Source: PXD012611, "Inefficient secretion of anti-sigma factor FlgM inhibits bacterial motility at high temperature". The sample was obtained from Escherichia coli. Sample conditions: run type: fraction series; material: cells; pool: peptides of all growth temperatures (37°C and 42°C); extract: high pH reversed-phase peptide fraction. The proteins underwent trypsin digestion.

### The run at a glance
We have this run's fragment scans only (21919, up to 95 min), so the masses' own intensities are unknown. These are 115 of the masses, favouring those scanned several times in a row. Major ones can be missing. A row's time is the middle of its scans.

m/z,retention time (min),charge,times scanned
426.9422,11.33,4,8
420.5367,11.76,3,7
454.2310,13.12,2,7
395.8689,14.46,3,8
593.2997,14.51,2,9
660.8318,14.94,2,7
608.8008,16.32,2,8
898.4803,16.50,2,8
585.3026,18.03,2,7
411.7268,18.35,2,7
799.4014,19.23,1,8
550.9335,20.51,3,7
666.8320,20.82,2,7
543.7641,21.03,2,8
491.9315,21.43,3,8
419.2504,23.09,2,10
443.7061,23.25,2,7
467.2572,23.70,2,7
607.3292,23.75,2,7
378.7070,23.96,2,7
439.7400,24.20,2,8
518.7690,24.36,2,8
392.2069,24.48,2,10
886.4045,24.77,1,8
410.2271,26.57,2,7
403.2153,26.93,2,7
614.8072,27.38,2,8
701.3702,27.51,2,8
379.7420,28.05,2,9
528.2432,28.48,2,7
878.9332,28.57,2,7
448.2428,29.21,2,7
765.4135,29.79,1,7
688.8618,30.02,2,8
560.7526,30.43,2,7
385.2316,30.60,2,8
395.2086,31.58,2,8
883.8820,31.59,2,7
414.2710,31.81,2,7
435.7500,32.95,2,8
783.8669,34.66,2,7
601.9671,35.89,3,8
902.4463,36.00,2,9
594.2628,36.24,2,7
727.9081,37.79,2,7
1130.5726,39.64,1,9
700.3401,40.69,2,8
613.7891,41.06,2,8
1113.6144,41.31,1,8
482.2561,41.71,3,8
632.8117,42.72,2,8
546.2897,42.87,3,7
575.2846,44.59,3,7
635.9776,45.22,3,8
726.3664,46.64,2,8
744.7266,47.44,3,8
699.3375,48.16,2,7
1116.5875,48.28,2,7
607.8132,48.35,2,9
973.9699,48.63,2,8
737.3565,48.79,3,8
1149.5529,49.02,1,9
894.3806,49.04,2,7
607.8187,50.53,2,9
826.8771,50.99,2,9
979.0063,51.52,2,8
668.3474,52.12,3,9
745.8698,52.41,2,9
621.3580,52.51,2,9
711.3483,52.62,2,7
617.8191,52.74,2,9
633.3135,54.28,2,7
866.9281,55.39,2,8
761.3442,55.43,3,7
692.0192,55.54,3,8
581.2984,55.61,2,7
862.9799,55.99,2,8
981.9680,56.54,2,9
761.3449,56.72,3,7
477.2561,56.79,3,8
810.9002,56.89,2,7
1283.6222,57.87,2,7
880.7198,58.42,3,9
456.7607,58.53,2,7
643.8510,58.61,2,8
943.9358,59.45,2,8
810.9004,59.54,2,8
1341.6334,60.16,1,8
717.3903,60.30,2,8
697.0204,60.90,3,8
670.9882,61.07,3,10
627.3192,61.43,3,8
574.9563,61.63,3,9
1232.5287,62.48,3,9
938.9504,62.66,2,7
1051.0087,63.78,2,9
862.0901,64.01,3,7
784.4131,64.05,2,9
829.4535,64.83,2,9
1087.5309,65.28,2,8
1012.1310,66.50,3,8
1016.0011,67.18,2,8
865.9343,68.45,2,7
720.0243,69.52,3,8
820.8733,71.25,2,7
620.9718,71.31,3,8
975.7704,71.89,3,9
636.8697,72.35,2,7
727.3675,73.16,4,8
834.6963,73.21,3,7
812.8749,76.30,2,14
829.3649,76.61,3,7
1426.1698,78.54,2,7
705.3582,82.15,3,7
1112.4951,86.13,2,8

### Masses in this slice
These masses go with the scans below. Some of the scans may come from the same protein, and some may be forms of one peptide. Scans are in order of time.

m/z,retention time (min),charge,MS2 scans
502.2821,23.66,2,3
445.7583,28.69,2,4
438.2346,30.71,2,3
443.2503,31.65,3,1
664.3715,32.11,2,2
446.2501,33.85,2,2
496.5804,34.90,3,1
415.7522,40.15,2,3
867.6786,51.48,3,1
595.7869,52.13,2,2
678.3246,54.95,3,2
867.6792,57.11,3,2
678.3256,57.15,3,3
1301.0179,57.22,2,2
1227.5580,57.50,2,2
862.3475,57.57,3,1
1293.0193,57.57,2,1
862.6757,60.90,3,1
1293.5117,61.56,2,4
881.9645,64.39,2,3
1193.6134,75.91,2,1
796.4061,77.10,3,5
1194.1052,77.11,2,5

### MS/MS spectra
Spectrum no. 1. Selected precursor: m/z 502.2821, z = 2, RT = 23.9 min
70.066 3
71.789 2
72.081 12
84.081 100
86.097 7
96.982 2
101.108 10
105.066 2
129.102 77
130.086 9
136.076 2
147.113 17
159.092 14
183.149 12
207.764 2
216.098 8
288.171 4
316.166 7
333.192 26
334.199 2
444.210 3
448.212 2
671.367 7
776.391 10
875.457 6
Top candidate: KVSQLDWK
Confidence: 0.99
Other candidates: none found
Fragment annotation:
70.066 3 ?
71.789 2 ?
72.081 12 imm(V)
84.081 100 imm(K-NH3)
86.097 7 imm(L/I)
96.982 2 ?
101.108 10 a1
105.066 2 ?
129.102 77 y1-H2O
130.086 9 y1-NH3
136.076 2 ?
147.113 17 y1
159.092 14 imm(W)
183.149 12 ?
207.764 2 ?
216.098 8 ?
288.171 4 ?
316.166 7 y2-NH3
333.192 26 y2
334.199 2 ?
444.210 3 internal SQLD
448.212 2 y3
671.367 7 b6
776.391 10 y6
875.457 6 y7

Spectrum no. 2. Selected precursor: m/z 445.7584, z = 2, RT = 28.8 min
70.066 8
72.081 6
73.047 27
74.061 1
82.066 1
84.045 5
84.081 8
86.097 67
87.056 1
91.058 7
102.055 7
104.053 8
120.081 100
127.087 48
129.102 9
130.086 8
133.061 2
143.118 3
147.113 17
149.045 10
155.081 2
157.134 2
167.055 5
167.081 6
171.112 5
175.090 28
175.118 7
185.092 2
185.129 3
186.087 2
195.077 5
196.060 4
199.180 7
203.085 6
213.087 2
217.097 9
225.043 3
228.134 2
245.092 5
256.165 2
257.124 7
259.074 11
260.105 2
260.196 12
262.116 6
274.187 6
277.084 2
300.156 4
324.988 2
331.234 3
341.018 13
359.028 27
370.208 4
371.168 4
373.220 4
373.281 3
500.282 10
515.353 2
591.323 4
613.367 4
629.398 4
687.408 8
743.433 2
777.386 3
Top candidate: FNNAAIIK
Confidence: 0.99
Other candidates: none found
Fragment annotation:
70.066 8 ?
72.081 6 ?
73.047 27 ?
74.061 1 ?
82.066 1 ?
84.045 5 ?
84.081 8 imm(K-NH3)
86.097 67 imm(L/I)
87.056 1 imm(N)
91.058 7 ?
102.055 7 ?
104.053 8 ?
120.081 100 imm(F)
127.087 48 ?
129.102 9 y1-H2O
130.086 8 y1-NH3
133.061 2 ?
143.118 3 ?
147.113 17 y1
149.045 10 ?
155.081 2 ?
157.134 2 ?
167.055 5 ?
167.081 6 ?
171.112 5 ?
175.090 28 ?
175.118 7 ?
185.092 2 ?
185.129 3 ?
186.087 2 ?
195.077 5 ?
196.060 4 ?
199.180 7 ?
203.085 6 ?
213.087 2 ?
217.097 9 ?
225.043 3 ?
228.134 2 ?
245.092 5 b2-NH3
256.165 2 internal AAI
257.124 7 internal NAA
259.074 11 ?
260.105 2 ?
260.196 12 y2
262.116 6 b2
274.187 6 ?
277.084 2 ?
300.156 4 ?
324.988 2 ?
331.234 3 ?
341.018 13 ?
359.028 27 ?
370.208 4 internal NAAI
371.168 4 internal NNAA
373.220 4 ?
373.281 3 y3
500.282 10 ?
515.353 2 y5
591.323 4 ?
613.367 4 ?
629.398 4 y6
687.408 8 ?
743.433 2 y7
777.386 3 ?

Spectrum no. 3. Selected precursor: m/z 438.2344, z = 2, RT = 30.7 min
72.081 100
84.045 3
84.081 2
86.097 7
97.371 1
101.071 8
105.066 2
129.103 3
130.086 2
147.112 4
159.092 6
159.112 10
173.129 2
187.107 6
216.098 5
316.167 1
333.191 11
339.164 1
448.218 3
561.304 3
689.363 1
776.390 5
Against scan 1, this peptide measures about 128.10 Da lighter. Recurring here: scan 1's y1, y2, y3 and y6.
Top candidate: VSQLDWK
Confidence: 0.99
Other candidates: none found
Fragment annotation:
72.081 100 imm(V)
84.045 3 imm(Q-NH3)
84.081 2 imm(K-NH3)
86.097 7 imm(L/I)
97.371 1 ?
101.071 8 imm(Q)
105.066 2 ?
129.103 3 y1-H2O
130.086 2 y1-NH3
147.112 4 y1
159.092 6 imm(W)
159.112 10 a2
173.129 2 ?
187.107 6 b2
216.098 5 internal SQ
316.167 1 y2-NH3
333.191 11 y2
339.164 1 ?
448.218 3 y3
561.304 3 y4
689.363 1 y5
776.390 5 y6

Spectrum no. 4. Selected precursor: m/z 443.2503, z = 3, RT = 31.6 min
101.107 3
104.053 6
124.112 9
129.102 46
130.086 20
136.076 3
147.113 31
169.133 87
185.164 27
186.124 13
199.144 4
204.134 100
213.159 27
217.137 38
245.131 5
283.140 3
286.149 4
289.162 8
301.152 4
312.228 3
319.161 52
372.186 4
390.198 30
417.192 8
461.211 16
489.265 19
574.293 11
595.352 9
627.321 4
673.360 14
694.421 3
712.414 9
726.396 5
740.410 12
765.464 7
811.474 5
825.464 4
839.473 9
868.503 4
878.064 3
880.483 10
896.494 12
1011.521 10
Top candidate: LMERPIVVAN(+0.98)GK
Confidence: 0.99
Other candidates: none found
Fragment annotation:
101.107 3 imm(K)
104.053 6 imm(M)
124.112 9 ?
129.102 46 y1-H2O
130.086 20 y1-NH3
136.076 3 ?
147.113 31 y1
169.133 87 ?
185.164 27 internal IV-CO
186.124 13 y2-H2O
199.144 4 internal VV
204.134 100 y2
213.159 27 internal IV
217.137 38 a2
245.131 5 b2
283.140 3 ?
286.149 4 internal ER
289.162 8 ?
301.152 4 y3-H2O
312.228 3 internal IVV
319.161 52 y3
372.186 4 y4-H2O
390.198 30 y4
417.192 8 internal MER
461.211 16 ?
489.265 19 y5
574.293 11 ?
595.352 9 ?
627.321 4 b5
673.360 14 ?
694.421 3 ?
712.414 9 a6
726.396 5 ?
740.410 12 b6
765.464 7 ?
811.474 5 ?
825.464 4 ?
839.473 9 b7
868.503 4 ?
878.064 3 ?
880.483 10 ?
896.494 12 ?
1011.521 10 ?

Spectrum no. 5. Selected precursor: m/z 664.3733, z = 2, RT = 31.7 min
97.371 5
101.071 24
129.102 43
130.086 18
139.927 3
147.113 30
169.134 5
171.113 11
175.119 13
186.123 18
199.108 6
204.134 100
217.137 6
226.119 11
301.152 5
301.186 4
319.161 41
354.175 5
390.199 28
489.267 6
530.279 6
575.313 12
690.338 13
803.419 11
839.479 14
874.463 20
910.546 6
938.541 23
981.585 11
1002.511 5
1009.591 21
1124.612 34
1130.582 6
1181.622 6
Same neutral mass as scan 4, in a different charge state and at about the same time. Shared peaks include scan 4's b7, y1, y2, y3, y4 and y5.
Top candidate: LMERPIVVAN(+0.98)GK
Confidence: 0.99
Other candidates: none found
Fragment annotation:
97.371 5 ?
101.071 24 ?
129.102 43 y1-H2O
130.086 18 y1-NH3
139.927 3 ?
147.113 30 y1
169.134 5 ?
171.113 11 internal VA
175.119 13 ?
186.123 18 y2-H2O
199.108 6 ?
204.134 100 y2
217.137 6 a2
226.119 11 ?
301.152 5 y3-H2O
301.186 4 ?
319.161 41 y3
354.175 5 ?
390.199 28 y4
489.267 6 y5
530.279 6 b4
575.313 12 ?
690.338 13 ?
803.419 11 ?
839.479 14 b7
874.463 20 ?
910.546 6 ?
938.541 23 b8
981.585 11 a9
1002.511 5 ?
1009.591 21 b9
1124.612 34 b10
1130.582 6 ?
1181.622 6 ?

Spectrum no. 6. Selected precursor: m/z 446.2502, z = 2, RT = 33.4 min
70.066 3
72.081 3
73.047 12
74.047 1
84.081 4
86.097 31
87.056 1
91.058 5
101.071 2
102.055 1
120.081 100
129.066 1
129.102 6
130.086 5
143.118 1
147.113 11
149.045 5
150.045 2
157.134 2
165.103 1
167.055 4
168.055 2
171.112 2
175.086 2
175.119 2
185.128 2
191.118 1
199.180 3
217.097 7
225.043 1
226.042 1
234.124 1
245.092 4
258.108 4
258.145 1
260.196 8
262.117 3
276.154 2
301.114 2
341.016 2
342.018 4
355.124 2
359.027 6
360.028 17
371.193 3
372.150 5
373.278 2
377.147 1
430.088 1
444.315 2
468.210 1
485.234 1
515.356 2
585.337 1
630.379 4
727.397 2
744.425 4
Relative to scan 2, the neutral mass is about 0.98 Da heavier. The peaks in common include that scan's b2, y1, y2, y3 and y5. Moved by the same mass: that scan's y6 to 630.379, y7 to 744.425.
Top candidate: FNN(+0.98)AAIIK
Confidence: 0.99
Other candidates: none found
Fragment annotation:
70.066 3 ?
72.081 3 ?
73.047 12 ?
74.047 1 ?
84.081 4 imm(K-NH3)
86.097 31 imm(L/I)
87.056 1 imm(N)
91.058 5 ?
101.071 2 ?
102.055 1 ?
120.081 100 imm(F)
129.066 1 ?
129.102 6 y1-H2O
130.086 5 y1-NH3
143.118 1 ?
147.113 11 y1
149.045 5 ?
150.045 2 ?
157.134 2 internal AI-CO
165.103 1 ?
167.055 4 ?
168.055 2 ?
171.112 2 ?
175.086 2 ?
175.119 2 ?
185.128 2 internal AI
191.118 1 ?
199.180 3 ?
217.097 7 ?
225.043 1 ?
226.042 1 ?
234.124 1 a2
245.092 4 b2-NH3
258.108 4 internal N(+0.98)AA
258.145 1 ?
260.196 8 y2
262.117 3 b2
276.154 2 ?
301.114 2 internal NN(+0.98)A
341.016 2 ?
342.018 4 ?
355.124 2 ?
359.027 6 ?
360.028 17 ?
371.193 3 internal N(+0.98)AAI
372.150 5 internal NN(+0.98)AA
373.278 2 y3
377.147 1 b3
430.088 1 ?
444.315 2 y4
468.210 1 ?
485.234 1 ?
515.356 2 y5
585.337 1 ?
630.379 4 y6
727.397 2 y7-NH3
744.425 4 y7

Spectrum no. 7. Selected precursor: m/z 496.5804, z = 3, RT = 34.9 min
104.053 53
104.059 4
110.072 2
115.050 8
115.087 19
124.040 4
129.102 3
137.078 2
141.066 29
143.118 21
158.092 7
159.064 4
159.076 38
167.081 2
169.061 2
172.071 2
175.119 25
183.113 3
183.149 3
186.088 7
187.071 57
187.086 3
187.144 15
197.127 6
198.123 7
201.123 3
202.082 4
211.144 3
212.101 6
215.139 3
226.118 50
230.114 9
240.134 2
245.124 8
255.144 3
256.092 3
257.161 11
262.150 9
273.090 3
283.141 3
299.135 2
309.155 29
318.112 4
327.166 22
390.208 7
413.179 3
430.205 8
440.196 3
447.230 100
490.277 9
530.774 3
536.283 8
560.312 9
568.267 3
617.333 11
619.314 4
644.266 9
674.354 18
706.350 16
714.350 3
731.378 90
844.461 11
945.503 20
Top candidate: GEMPQTIGGGIGQSR
Confidence: 0.99
Other candidates: none found
Fragment annotation:
104.053 53 imm(M)
104.059 4 ?
110.072 2 ?
115.050 8 internal GG
115.087 19 ?
124.040 4 ?
129.102 3 ?
137.078 2 ?
141.066 29 ?
143.118 21 ?
158.092 7 y1-NH3
159.064 4 ?
159.076 38 a2
167.081 2 ?
169.061 2 b2-H2O
172.071 2 internal GGG
175.119 25 y1
183.113 3 ?
183.149 3 ?
186.088 7 internal GQ
187.071 57 b2
187.086 3 ?
187.144 15 internal TI-CO
197.127 6 internal TI-H2O
198.123 7 internal PQ-CO
201.123 3 ?
202.082 4 ?
211.144 3 ?
212.101 6 internal QT-H2O
215.139 3 internal TI
226.118 50 internal PQ
230.114 9 internal QT
240.134 2 ?
245.124 8 y2-NH3
255.144 3 ?
256.092 3 ?
257.161 11 ?
262.150 9 y2
273.090 3 ?
283.141 3 ?
299.135 2 ?
309.155 29 internal PQT-H2O
318.112 4 b3
327.166 22 internal PQT
390.208 7 y3
413.179 3 ?
430.205 8 y4-NH3
440.196 3 ?
447.230 100 y4
490.277 9 ?
530.774 3 ?
536.283 8 ?
560.312 9 y5
568.267 3 ?
617.333 11 y6
619.314 4 ?
644.266 9 b6
674.354 18 y7
706.350 16 ?
714.350 3 y8-NH3
731.378 90 y8
844.461 11 y9
945.503 20 y10

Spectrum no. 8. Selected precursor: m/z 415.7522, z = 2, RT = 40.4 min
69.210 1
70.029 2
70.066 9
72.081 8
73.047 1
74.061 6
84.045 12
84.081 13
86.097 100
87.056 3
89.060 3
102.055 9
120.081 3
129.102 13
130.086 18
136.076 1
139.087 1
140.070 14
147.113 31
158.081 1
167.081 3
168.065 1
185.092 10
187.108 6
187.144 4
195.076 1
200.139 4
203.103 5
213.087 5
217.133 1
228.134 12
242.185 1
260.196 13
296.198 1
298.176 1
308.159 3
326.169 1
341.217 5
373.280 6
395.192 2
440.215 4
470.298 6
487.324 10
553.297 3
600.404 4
Top candidate: ETLNLLK
Confidence: 0.99
Other candidates: none found
Fragment annotation:
69.210 1 ?
70.029 2 ?
70.066 9 ?
72.081 8 ?
73.047 1 ?
74.061 6 imm(T)
84.045 12 imm(E-H2O)
84.081 13 imm(K-NH3)
86.097 100 imm(L/I)
87.056 3 imm(N)
89.060 3 ?
102.055 9 a1
120.081 3 ?
129.102 13 y1-H2O
130.086 18 y1-NH3
136.076 1 ?
139.087 1 ?
140.070 14 ?
147.113 31 y1
158.081 1 ?
167.081 3 ?
168.065 1 ?
185.092 10 ?
187.108 6 ?
187.144 4 ?
195.076 1 ?
200.139 4 internal LN-CO
203.103 5 a2
213.087 5 b2-H2O
217.133 1 ?
228.134 12 internal LN
242.185 1 y2-H2O
260.196 13 y2
296.198 1 ?
298.176 1 ?
308.159 3 ?
326.169 1 b3-H2O
341.217 5 internal LNL
373.280 6 y3
395.192 2 ?
440.215 4 b4-H2O
470.298 6 y4-NH3
487.324 10 y4
553.297 3 b5-H2O
600.404 4 y5

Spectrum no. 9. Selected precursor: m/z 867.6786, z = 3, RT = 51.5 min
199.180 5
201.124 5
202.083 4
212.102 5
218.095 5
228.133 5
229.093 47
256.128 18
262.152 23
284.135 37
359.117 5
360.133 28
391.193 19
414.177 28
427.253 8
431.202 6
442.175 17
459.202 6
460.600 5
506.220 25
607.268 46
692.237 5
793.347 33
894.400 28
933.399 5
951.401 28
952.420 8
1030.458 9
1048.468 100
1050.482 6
Top candidate: GGNMVDQDWM(+15.99)DSSNPGTWTDESR
Confidence: 0.95
Other candidates: none found
Fragment annotation:
199.180 5 ?
201.124 5 ?
202.083 4 internal SN
212.102 5 internal NP
218.095 5 ?
228.133 5 ?
229.093 47 b3
256.128 18 internal PGT
262.152 23 y2
284.135 37 ?
359.117 5 internal DQD
360.133 28 b4
391.193 19 y3
414.177 28 ?
427.253 8 ?
431.202 6 ?
442.175 17 b5-NH3
459.202 6 b5
460.600 5 ?
506.220 25 y4
607.268 46 y5
692.237 5 ?
793.347 33 y6
894.400 28 y7
933.399 5 y8-H2O
951.401 28 ?
952.420 8 ?
1030.458 9 y9-H2O
1048.468 100 y9
1050.482 6 ?

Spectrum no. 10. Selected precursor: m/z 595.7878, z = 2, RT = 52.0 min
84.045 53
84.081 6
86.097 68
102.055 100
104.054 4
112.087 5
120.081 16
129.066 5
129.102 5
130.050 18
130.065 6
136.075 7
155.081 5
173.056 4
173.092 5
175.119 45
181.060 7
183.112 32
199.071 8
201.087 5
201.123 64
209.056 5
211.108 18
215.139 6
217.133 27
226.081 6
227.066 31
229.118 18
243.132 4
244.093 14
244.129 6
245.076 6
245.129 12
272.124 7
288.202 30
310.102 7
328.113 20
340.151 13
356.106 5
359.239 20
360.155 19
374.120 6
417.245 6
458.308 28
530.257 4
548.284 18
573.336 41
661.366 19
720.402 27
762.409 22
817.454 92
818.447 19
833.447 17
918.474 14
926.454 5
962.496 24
Top candidate: no confident match

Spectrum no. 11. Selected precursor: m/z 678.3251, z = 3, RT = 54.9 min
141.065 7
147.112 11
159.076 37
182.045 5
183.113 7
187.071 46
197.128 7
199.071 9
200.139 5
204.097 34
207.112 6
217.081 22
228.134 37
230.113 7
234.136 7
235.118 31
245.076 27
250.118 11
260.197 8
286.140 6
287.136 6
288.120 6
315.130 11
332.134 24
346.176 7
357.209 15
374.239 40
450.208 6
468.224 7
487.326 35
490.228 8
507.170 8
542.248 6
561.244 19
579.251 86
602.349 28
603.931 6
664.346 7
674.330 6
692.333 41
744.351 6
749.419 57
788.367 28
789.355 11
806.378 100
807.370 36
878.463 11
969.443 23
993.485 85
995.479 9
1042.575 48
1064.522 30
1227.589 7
Top candidate: HPDTQLNYAN(+0.98)EFDLNIK
Confidence: 0.99
Other candidates: none found
Fragment annotation:
141.065 7 ?
147.112 11 y1
159.076 37 internal AN(+0.98)-CO
182.045 5 ?
183.113 7 ?
187.071 46 internal AN(+0.98)
197.128 7 ?
199.071 9 internal DT-H2O
200.139 5 internal LN-CO
204.097 34 ?
207.112 6 ?
217.081 22 internal DT
228.134 37 internal LN
230.113 7 internal TQ
234.136 7 ?
235.118 31 b2
245.076 27 internal N(+0.98)E
250.118 11 ?
260.197 8 y2
286.140 6 ?
287.136 6 ?
288.120 6 ?
315.130 11 ?
332.134 24 b3-H2O
346.176 7 ?
357.209 15 y3-NH3
374.239 40 y3
450.208 6 ?
468.224 7 ?
487.326 35 y4
490.228 8 internal FDLN
507.170 8 internal N(+0.98)EFD
542.248 6 ?
561.244 19 b5-H2O
579.251 86 b5
602.349 28 y5
603.931 6 ?
664.346 7 ?
674.330 6 b6-H2O
692.333 41 b6
744.351 6 ?
749.419 57 y6
788.367 28 b7-H2O
789.355 11 b7-NH3
806.378 100 b7
807.370 36 ?
878.463 11 y7
969.443 23 b8
993.485 85 y8
995.479 9 ?
1042.575 48 ?
1064.522 30 y9
1227.589 7 y10

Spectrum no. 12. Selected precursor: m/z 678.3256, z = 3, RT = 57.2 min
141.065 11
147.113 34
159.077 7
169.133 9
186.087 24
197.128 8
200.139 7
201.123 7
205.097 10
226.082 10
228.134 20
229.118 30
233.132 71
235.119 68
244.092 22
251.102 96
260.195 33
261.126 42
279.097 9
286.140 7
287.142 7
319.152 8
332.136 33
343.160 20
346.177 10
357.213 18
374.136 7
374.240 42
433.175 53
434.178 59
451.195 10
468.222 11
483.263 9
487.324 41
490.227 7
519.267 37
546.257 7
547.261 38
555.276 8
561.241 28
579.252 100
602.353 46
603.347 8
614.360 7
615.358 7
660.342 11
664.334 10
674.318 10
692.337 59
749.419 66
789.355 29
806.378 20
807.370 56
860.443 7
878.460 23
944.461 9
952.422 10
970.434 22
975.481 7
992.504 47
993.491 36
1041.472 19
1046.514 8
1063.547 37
Same precursor as scan 11, but 2 min later. A modification may sit on another residue here, which would move the fragments between the two sites. Recurring here: scan 11's b6, y1, y2, y3, y4, y5, y6 and y7.
Top candidate: HPDTQLN(+0.98)YANEFDLNIK
Confidence: 0.98
Other candidates: none found
Fragment annotation:
141.065 11 ?
147.113 34 y1
159.077 7 ?
169.133 9 ?
186.087 24 internal AN
197.128 8 ?
200.139 7 internal LN-CO
201.123 7 internal LN(+0.98)-CO
205.097 10 ?
226.082 10 internal NE-H2O
228.134 20 internal LN
229.118 30 internal LN(+0.98)
233.132 71 ?
235.119 68 b2
244.092 22 internal NE
251.102 96 internal N(+0.98)Y-CO
260.195 33 y2
261.126 42 ?
279.097 9 internal N(+0.98)Y
286.140 7 ?
287.142 7 ?
319.152 8 ?
332.136 33 b3-H2O
343.160 20 internal DLN
346.177 10 ?
357.213 18 y3-NH3
374.136 7 ?
374.240 42 y3
433.175 53 b4-H2O
434.178 59 ?
451.195 10 b4
468.222 11 ?
483.263 9 ?
487.324 41 y4
490.227 7 internal FDLN
519.267 37 ?
546.257 7 ?
547.261 38 ?
555.276 8 internal PDTQL
561.241 28 b5-H2O
579.252 100 b5
602.353 46 y5
603.347 8 ?
614.360 7 ?
615.358 7 ?
660.342 11 ?
664.334 10 ?
674.318 10 b6-H2O
692.337 59 b6
749.419 66 y6
789.355 29 b7-H2O
806.378 20 ?
807.370 56 b7
860.443 7 y7-H2O
878.460 23 y7
944.461 9 ?
952.422 10 b8-H2O
970.434 22 b8
975.481 7 y8-NH3
992.504 47 y8
993.491 36 ?
1041.472 19 b9
1046.514 8 y9-NH3
1063.547 37 y9

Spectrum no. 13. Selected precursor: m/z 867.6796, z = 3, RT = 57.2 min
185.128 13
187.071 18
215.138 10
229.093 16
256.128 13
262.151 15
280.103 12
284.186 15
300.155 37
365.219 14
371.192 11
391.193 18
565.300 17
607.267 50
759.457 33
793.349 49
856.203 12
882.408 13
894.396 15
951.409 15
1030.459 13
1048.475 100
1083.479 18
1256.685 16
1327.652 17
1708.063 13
Same precursor as scan 9, but 6 min later. Recurring here: scan 9's b3, y2, y3, y5, y6, y7 and y9.
Top candidate: GGNMVDQDWM(+15.99)DSSNPGTWTDESR
Confidence: 0.50
Other candidates: GGNM(+15.99)VDQDWMDSSNPGTWTDESR (0.35)
Fragment annotation under the best match:
185.128 13 ?
187.071 18 ?
215.138 10 ?
229.093 16 b3
256.128 13 internal PGT
262.151 15 y2
280.103 12 ?
284.186 15 ?
300.155 37 ?
365.219 14 ?
371.192 11 ?
391.193 18 y3
565.300 17 ?
607.267 50 y5
759.457 33 ?
793.349 49 y6
856.203 12 ?
882.408 13 ?
894.396 15 y7
951.409 15 y8
1030.459 13 y9-H2O
1048.475 100 y9
1083.479 18 ?
1256.685 16 ?
1327.652 17 ?
1708.063 13 ?

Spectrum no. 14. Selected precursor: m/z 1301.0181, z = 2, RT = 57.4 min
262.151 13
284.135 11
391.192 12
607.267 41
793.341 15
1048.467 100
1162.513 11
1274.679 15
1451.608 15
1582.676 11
Same neutral mass as scan 9, in a different charge state, but 6 min later. A modification may sit on another residue here, which would move the fragments between the two sites. The peaks in common include that scan's y2, y3, y5, y6 and y9.
Top candidate: GGNM(+15.99)VDQDWMDSSNPGTWTDESR
Confidence: 0.50
Other candidates: GGNMVDQDWM(+15.99)DSSNPGTWTDESR (0.35)
Fragment annotation under the best match:
262.151 13 y2
284.135 11 ?
391.192 12 y3
607.267 41 y5
793.341 15 y6
1048.467 100 y9
1162.513 11 y10
1274.679 15 ?
1451.608 15 y13
1582.676 11 ?

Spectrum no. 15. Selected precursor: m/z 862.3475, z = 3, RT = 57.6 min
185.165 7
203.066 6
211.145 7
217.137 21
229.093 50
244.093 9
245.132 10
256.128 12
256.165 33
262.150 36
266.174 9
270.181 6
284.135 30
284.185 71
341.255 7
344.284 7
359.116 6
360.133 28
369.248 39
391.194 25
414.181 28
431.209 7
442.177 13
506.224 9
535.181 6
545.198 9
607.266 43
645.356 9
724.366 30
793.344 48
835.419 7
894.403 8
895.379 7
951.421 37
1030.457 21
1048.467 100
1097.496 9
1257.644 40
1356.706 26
Against scan 9, this peptide measures about 15.99 Da lighter. Recurring here: scan 9's b4, y2, y3, y4, y5, y6, y7 and y9.
Top candidate: GGNMVDQDWMDSSNPGTWTDESR
Confidence: 0.90
Other candidates: none found
Fragment annotation:
185.165 7 ?
203.066 6 internal DS
211.145 7 ?
217.137 21 ?
229.093 50 b3
244.093 9 internal DQ
245.132 10 ?
256.128 12 internal PGT
256.165 33 ?
262.150 36 y2
266.174 9 ?
270.181 6 ?
284.135 30 ?
284.185 71 ?
341.255 7 ?
344.284 7 ?
359.116 6 internal DQD
360.133 28 b4
369.248 39 ?
391.194 25 y3
414.181 28 ?
431.209 7 ?
442.177 13 b5-NH3
506.224 9 y4
535.181 6 ?
545.198 9 internal DQDW
607.266 43 y5
645.356 9 ?
724.366 30 ?
793.344 48 y6
835.419 7 ?
894.403 8 y7
895.379 7 ?
951.421 37 y8
1030.457 21 y9-H2O
1048.467 100 y9
1097.496 9 ?
1257.644 40 ?
1356.706 26 ?
Looks chimeric with: VGVIVGAEQQVAEVAQK, 2+, precursor 862.98. Ions: b3 = 256.165; b4 = 369.248; y6 = 645.356; y12 = 1257.644; y13 = 1356.706

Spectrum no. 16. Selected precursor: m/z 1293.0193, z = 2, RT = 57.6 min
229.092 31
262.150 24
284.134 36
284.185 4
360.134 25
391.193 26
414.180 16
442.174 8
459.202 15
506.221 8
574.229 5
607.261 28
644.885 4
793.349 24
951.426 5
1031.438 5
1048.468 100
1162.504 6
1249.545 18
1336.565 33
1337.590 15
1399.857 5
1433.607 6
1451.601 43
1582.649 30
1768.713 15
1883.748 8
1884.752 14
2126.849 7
Same neutral mass as scan 15, at another charge and at about the same time. Shared peaks include scan 15's b4, y2, y3, y4, y5, y6, y8 and y9.
Top candidate: GGNMVDQDWMDSSNPGTWTDESR
Confidence: 0.99
Other candidates: none found
Fragment annotation:
229.092 31 b3
262.150 24 y2
284.134 36 ?
284.185 4 ?
360.134 25 b4
391.193 26 y3
414.180 16 ?
442.174 8 b5-NH3
459.202 15 b5
506.221 8 y4
574.229 5 b6
607.261 28 y5
644.885 4 ?
793.349 24 y6
951.426 5 y8
1031.438 5 y9-NH3
1048.468 100 y9
1162.504 6 y10
1249.545 18 y11
1336.565 33 y12
1337.590 15 ?
1399.857 5 ?
1433.607 6 y13-H2O
1451.601 43 y13
1582.649 30 y14
1768.713 15 y15
1883.748 8 y16
1884.752 14 y16 13C
2126.849 7 y18

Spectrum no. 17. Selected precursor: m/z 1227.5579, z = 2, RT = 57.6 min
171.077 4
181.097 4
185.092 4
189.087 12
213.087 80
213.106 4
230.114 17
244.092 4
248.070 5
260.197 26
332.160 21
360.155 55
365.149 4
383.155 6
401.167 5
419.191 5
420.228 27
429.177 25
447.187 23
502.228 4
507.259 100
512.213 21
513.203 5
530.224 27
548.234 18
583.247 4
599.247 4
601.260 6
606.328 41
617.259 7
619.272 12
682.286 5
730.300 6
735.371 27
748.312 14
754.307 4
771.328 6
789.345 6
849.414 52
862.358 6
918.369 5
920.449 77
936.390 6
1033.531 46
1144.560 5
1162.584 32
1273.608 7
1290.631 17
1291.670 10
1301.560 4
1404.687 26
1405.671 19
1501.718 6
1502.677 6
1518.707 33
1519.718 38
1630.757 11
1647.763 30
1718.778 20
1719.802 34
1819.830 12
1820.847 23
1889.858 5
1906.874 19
Top candidate: STPDFSTAENNQELANEVSC(+57.02)LK
Confidence: 0.99
Other candidates: none found
Fragment annotation:
171.077 4 b2-H2O
181.097 4 ?
185.092 4 internal PD-CO
189.087 12 b2
213.087 80 internal PD
213.106 4 ?
230.114 17 ?
244.092 4 internal EN
248.070 5 internal SC(+57.02)
260.197 26 y2
332.160 21 ?
360.155 55 internal PDF
365.149 4 ?
383.155 6 b4-H2O
401.167 5 b4
419.191 5 ?
420.228 27 y3
429.177 25 ?
447.187 23 internal PDFS
502.228 4 ?
507.259 100 y4
512.213 21 ?
513.203 5 ?
530.224 27 b5-H2O
548.234 18 b5
583.247 4 ?
599.247 4 ?
601.260 6 ?
606.328 41 y5
617.259 7 b6-H2O
619.272 12 internal PDFSTA
682.286 5 ?
730.300 6 ?
735.371 27 y6
748.312 14 ?
754.307 4 ?
771.328 6 ?
789.345 6 b8-H2O
849.414 52 y7
862.358 6 ?
918.369 5 b9-H2O
920.449 77 y8
936.390 6 b9
1033.531 46 y9
1144.560 5 y10-H2O
1162.584 32 y10
1273.608 7 y11-NH3
1290.631 17 y11
1291.670 10 ?
1301.560 4 ?
1404.687 26 y12
1405.671 19 ?
1501.718 6 ?
1502.677 6 ?
1518.707 33 y13
1519.718 38 y13 13C
1630.757 11 y14-NH3
1647.763 30 y14
1718.778 20 y15
1719.802 34 ?
1819.830 12 y16
1820.847 23 y16 13C
1889.858 5 y17-NH3
1906.874 19 y17

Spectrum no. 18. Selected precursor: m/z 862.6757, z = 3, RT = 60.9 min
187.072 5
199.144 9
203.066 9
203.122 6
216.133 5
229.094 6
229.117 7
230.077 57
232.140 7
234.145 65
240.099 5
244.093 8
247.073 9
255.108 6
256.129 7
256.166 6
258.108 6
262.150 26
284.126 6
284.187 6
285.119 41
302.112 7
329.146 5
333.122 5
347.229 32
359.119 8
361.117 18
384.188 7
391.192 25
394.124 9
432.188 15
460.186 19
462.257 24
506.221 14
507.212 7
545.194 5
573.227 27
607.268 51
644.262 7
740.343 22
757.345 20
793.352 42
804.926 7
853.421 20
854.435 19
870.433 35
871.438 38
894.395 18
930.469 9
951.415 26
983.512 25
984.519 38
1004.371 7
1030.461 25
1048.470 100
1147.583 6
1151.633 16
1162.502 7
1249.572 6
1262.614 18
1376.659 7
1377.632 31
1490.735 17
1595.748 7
Against scan 16, the neutral mass is about 0.98 Da heavier. Recurring here: scan 16's y2, y3, y4, y5, y6, y8, y9 and y10. Shifted by that mass: scan 16's b3 to 230.077, b4 to 361.117, b5 to 460.186.
Top candidate: GGN(+0.98)MVDQDWMDSSNPGTWTDESR
Confidence: 0.95
Other candidates: none found
Fragment annotation:
187.072 5 ?
199.144 9 ?
203.066 9 ?
203.122 6 ?
216.133 5 ?
229.094 6 ?
229.117 7 ?
230.077 57 b3
232.140 7 ?
234.145 65 ?
240.099 5 ?
244.093 8 ?
247.073 9 ?
255.108 6 ?
256.129 7 internal PGT
256.166 6 ?
258.108 6 ?
262.150 26 y2
284.126 6 ?
284.187 6 ?
285.119 41 ?
302.112 7 ?
329.146 5 ?
333.122 5 a4
347.229 32 ?
359.119 8 internal DQD
361.117 18 b4
384.188 7 ?
391.192 25 y3
394.124 9 ?
432.188 15 a5
460.186 19 b5
462.257 24 ?
506.221 14 y4
507.212 7 ?
545.194 5 ?
573.227 27 ?
607.268 51 y5
644.262 7 ?
740.343 22 ?
757.345 20 ?
793.352 42 y6
804.926 7 ?
853.421 20 ?
854.435 19 ?
870.433 35 ?
871.438 38 ?
894.395 18 y7
930.469 9 ?
951.415 26 y8
983.512 25 ?
984.519 38 ?
1004.371 7 b9
1030.461 25 y9-H2O
1048.470 100 y9
1147.583 6 ?
1151.633 16 ?
1162.502 7 y10
1249.572 6 ?
1262.614 18 ?
1376.659 7 ?
1377.632 31 ?
1490.735 17 ?
1595.748 7 ?

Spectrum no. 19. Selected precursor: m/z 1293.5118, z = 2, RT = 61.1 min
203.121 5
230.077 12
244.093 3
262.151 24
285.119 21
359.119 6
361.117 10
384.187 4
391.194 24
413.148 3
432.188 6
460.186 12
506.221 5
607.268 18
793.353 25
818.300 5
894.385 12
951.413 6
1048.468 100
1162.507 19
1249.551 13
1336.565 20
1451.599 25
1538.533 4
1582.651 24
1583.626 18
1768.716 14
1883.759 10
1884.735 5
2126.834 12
Same neutral mass as scan 18, at another charge and at about the same time. The peaks in common include scan 18's y3, y4, y5, y6, y7, y8, y9 and y10.
Top candidate: GGN(+0.98)MVDQDWMDSSNPGTWTDESR
Confidence: 0.95
Other candidates: none found
Fragment annotation:
203.121 5 ?
230.077 12 b3
244.093 3 internal DQ
262.151 24 y2
285.119 21 ?
359.119 6 internal DQD
361.117 10 b4
384.187 4 ?
391.194 24 y3
413.148 3 ?
432.188 6 a5
460.186 12 b5
506.221 5 y4
607.268 18 y5
793.353 25 y6
818.300 5 b8
894.385 12 y7
951.413 6 y8
1048.468 100 y9
1162.507 19 y10
1249.551 13 y11
1336.565 20 y12
1451.599 25 y13
1538.533 4 b14
1582.651 24 y14
1583.626 18 ?
1768.716 14 y15
1883.759 10 y16
1884.735 5 ?
2126.834 12 y18

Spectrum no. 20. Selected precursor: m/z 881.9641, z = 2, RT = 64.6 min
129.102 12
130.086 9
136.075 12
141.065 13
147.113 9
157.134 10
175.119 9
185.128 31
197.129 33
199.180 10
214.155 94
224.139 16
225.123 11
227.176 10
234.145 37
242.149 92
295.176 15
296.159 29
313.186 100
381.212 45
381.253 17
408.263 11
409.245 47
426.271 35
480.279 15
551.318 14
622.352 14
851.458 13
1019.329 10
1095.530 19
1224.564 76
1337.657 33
Top candidate: QLALIEDETQAAVFSK
Confidence: 0.99
Other candidates: none found
Fragment annotation:
129.102 12 y1-H2O
130.086 9 y1-NH3
136.075 12 ?
141.065 13 ?
147.113 9 y1
157.134 10 internal LA-CO
175.119 9 ?
185.128 31 internal LA
197.129 33 ?
199.180 10 internal LI-CO
214.155 94 a2
224.139 16 b2-H2O
225.123 11 b2-NH3
227.176 10 internal LI
234.145 37 y2
242.149 92 b2
295.176 15 b3-H2O
296.159 29 b3-NH3
313.186 100 b3
381.212 45 y3
381.253 17 ?
408.263 11 b4-H2O
409.245 47 b4-NH3
426.271 35 b4
480.279 15 y4
551.318 14 y5
622.352 14 y6
851.458 13 y8
1019.329 10 ?
1095.530 19 y10
1224.564 76 y11
1337.657 33 y12

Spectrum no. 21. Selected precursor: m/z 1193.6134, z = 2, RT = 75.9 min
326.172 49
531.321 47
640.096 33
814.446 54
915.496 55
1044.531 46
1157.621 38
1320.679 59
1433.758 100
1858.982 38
Top candidate: ENGVEPEVVLYLETPADAATLR
Confidence: 0.90
Other candidates: none found
Fragment annotation:
326.172 49 internal VEP
531.321 47 y5
640.096 33 ?
814.446 54 y8
915.496 55 y9
1044.531 46 y10
1157.621 38 y11
1320.679 59 y12
1433.758 100 y13
1858.982 38 ?

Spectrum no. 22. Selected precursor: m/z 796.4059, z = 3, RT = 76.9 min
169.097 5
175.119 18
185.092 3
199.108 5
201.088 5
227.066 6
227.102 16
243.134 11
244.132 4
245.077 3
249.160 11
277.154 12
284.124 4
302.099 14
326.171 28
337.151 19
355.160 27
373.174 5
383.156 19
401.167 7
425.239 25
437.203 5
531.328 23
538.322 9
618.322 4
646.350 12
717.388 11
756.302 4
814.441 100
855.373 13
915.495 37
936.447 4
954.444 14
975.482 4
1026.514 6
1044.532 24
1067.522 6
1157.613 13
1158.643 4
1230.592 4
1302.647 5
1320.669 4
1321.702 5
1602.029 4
Against scan 21, this peptide measures about 0.98 Da heavier. Shared peaks include that scan's y5, y8, y9, y10, y11 and y12.
Top candidate: EN(+0.98)GVEPEVVLYLETPADAATLR
Confidence: 0.95
Other candidates: none found
Fragment annotation:
169.097 5 internal PA
175.119 18 y1
185.092 3 ?
199.108 5 internal TP
201.088 5 ?
227.066 6 b2-H2O
227.102 16 internal EP
243.134 11 internal LE
244.132 4 ?
245.077 3 b2
249.160 11 internal LY-CO
277.154 12 internal LY
284.124 4 internal PAD
302.099 14 b3
326.171 28 internal VEP
337.151 19 ?
355.160 27 internal PADA
373.174 5 a4
383.156 19 b4-H2O
401.167 7 b4
425.239 25 internal PEVV
437.203 5 ?
531.328 23 y5
538.322 9 internal PEVVL
618.322 4 ?
646.350 12 y6
717.388 11 y7
756.302 4 b7
814.441 100 y8
855.373 13 b8
915.495 37 y9
936.447 4 ?
954.444 14 b9
975.482 4 ?
1026.514 6 y10-H2O
1044.532 24 y10
1067.522 6 b10
1157.613 13 y11
1158.643 4 ?
1230.592 4 b11
1302.647 5 ?
1320.669 4 y12
1321.702 5 ?
1602.029 4 ?

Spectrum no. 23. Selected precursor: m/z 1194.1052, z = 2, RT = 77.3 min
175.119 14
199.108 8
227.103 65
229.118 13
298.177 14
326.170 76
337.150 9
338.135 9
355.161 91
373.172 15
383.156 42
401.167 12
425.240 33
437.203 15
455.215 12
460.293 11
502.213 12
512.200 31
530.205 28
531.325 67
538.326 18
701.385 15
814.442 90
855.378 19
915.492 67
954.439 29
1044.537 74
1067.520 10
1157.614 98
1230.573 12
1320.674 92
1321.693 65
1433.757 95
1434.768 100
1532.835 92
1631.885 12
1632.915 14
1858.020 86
The same neutral mass as scan 22, at another charge and at about the same time. Recurring here: that scan's b11, y1, y5, y8, y9, y10, y11 and y12.
Top candidate: EN(+0.98)GVEPEVVLYLETPADAATLR
Confidence: 0.95
Other candidates: none found
Fragment annotation:
175.119 14 y1
199.108 8 internal TP
227.103 65 internal EP
229.118 13 internal VE
298.177 14 ?
326.170 76 internal VEP
337.150 9 ?
338.135 9 ?
355.161 91 internal PADA
373.172 15 a4
383.156 42 b4-H2O
401.167 12 b4
425.240 33 internal PEVV
437.203 15 ?
455.215 12 internal VEPE
460.293 11 y4
502.213 12 a5
512.200 31 b5-H2O
530.205 28 b5
531.325 67 y5
538.326 18 internal PEVVL
701.385 15 internal PEVVLY
814.442 90 y8
855.378 19 b8
915.492 67 y9
954.439 29 b9
1044.537 74 y10
1067.520 10 b10
1157.614 98 y11
1230.573 12 b11
1320.674 92 y12
1321.693 65 ?
1433.757 95 y13
1434.768 100 y13 13C
1532.835 92 y14
1631.885 12 y15
1632.915 14 ?
1858.020 86 y17

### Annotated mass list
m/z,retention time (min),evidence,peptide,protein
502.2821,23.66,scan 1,KVSQLDWK,ompT (or a close relative)
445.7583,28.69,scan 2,FNNAAIIK,ompT
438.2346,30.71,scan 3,VSQLDWK,ompT (or a close relative)
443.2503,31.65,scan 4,LMERPIVVAN(+0.98)GK,yfgD
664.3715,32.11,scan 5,LMERPIVVAN(+0.98)GK,yfgD
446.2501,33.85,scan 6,FNN(+0.98)AAIIK,ompT
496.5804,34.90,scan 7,GEMPQTIGGGIGQSR,asnA
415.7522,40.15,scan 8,ETLNLLK,yfgD
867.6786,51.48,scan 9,GGNMVDQDWM(+15.99)DSSNPGTWTDESR,ompT
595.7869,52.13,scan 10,unknown,-
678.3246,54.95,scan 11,HPDTQLNYAN(+0.98)EFDLNIK,ompT
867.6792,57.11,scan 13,GGNMVDQDWM(+15.99)DSSNPGTWTDESR (site uncertain),ompT
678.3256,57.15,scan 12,HPDTQLN(+0.98)YANEFDLNIK,ompT
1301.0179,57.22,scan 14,GGNM(+15.99)VDQDWMDSSNPGTWTDESR (site uncertain),ompT
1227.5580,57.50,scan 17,STPDFSTAENNQELANEVSC(+57.02)LK,yecF
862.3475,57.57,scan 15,GGNMVDQDWMDSSNPGTWTDESR,ompT
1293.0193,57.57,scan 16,GGNMVDQDWMDSSNPGTWTDESR,ompT
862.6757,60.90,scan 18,GGN(+0.98)MVDQDWMDSSNPGTWTDESR,ompT
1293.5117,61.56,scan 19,GGN(+0.98)MVDQDWMDSSNPGTWTDESR,ompT
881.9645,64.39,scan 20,QLALIEDETQAAVFSK,yecF
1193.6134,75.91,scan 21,ENGVEPEVVLYLETPADAATLR,yfgD
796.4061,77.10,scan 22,EN(+0.98)GVEPEVVLYLETPADAATLR,yfgD
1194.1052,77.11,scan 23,EN(+0.98)GVEPEVVLYLETPADAATLR,yfgD

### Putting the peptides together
- Scans 1, 2, 3, 6, 9, 11, 12, 13, 14, 15, 16, 18 and 19: 5 peptides of Protease 7 (ompT, P09169). These scans cover residues 58-73 and 98-137 of its 317 residues. 2 of the peptides could also come from a close relative.
- Scans 4, 5, 8, 21, 22 and 23: 3 peptides of Uncharacterized protein YfgD (yfgD, P76569). These scans cover residues 18-46 and 93-104 of its 119 residues.
- Scans 17 and 20: 2 peptides of Uncharacterized protein YecF (yecF, P0AD07). These scans cover residues 2-23 and 48-63 of its 74 residues.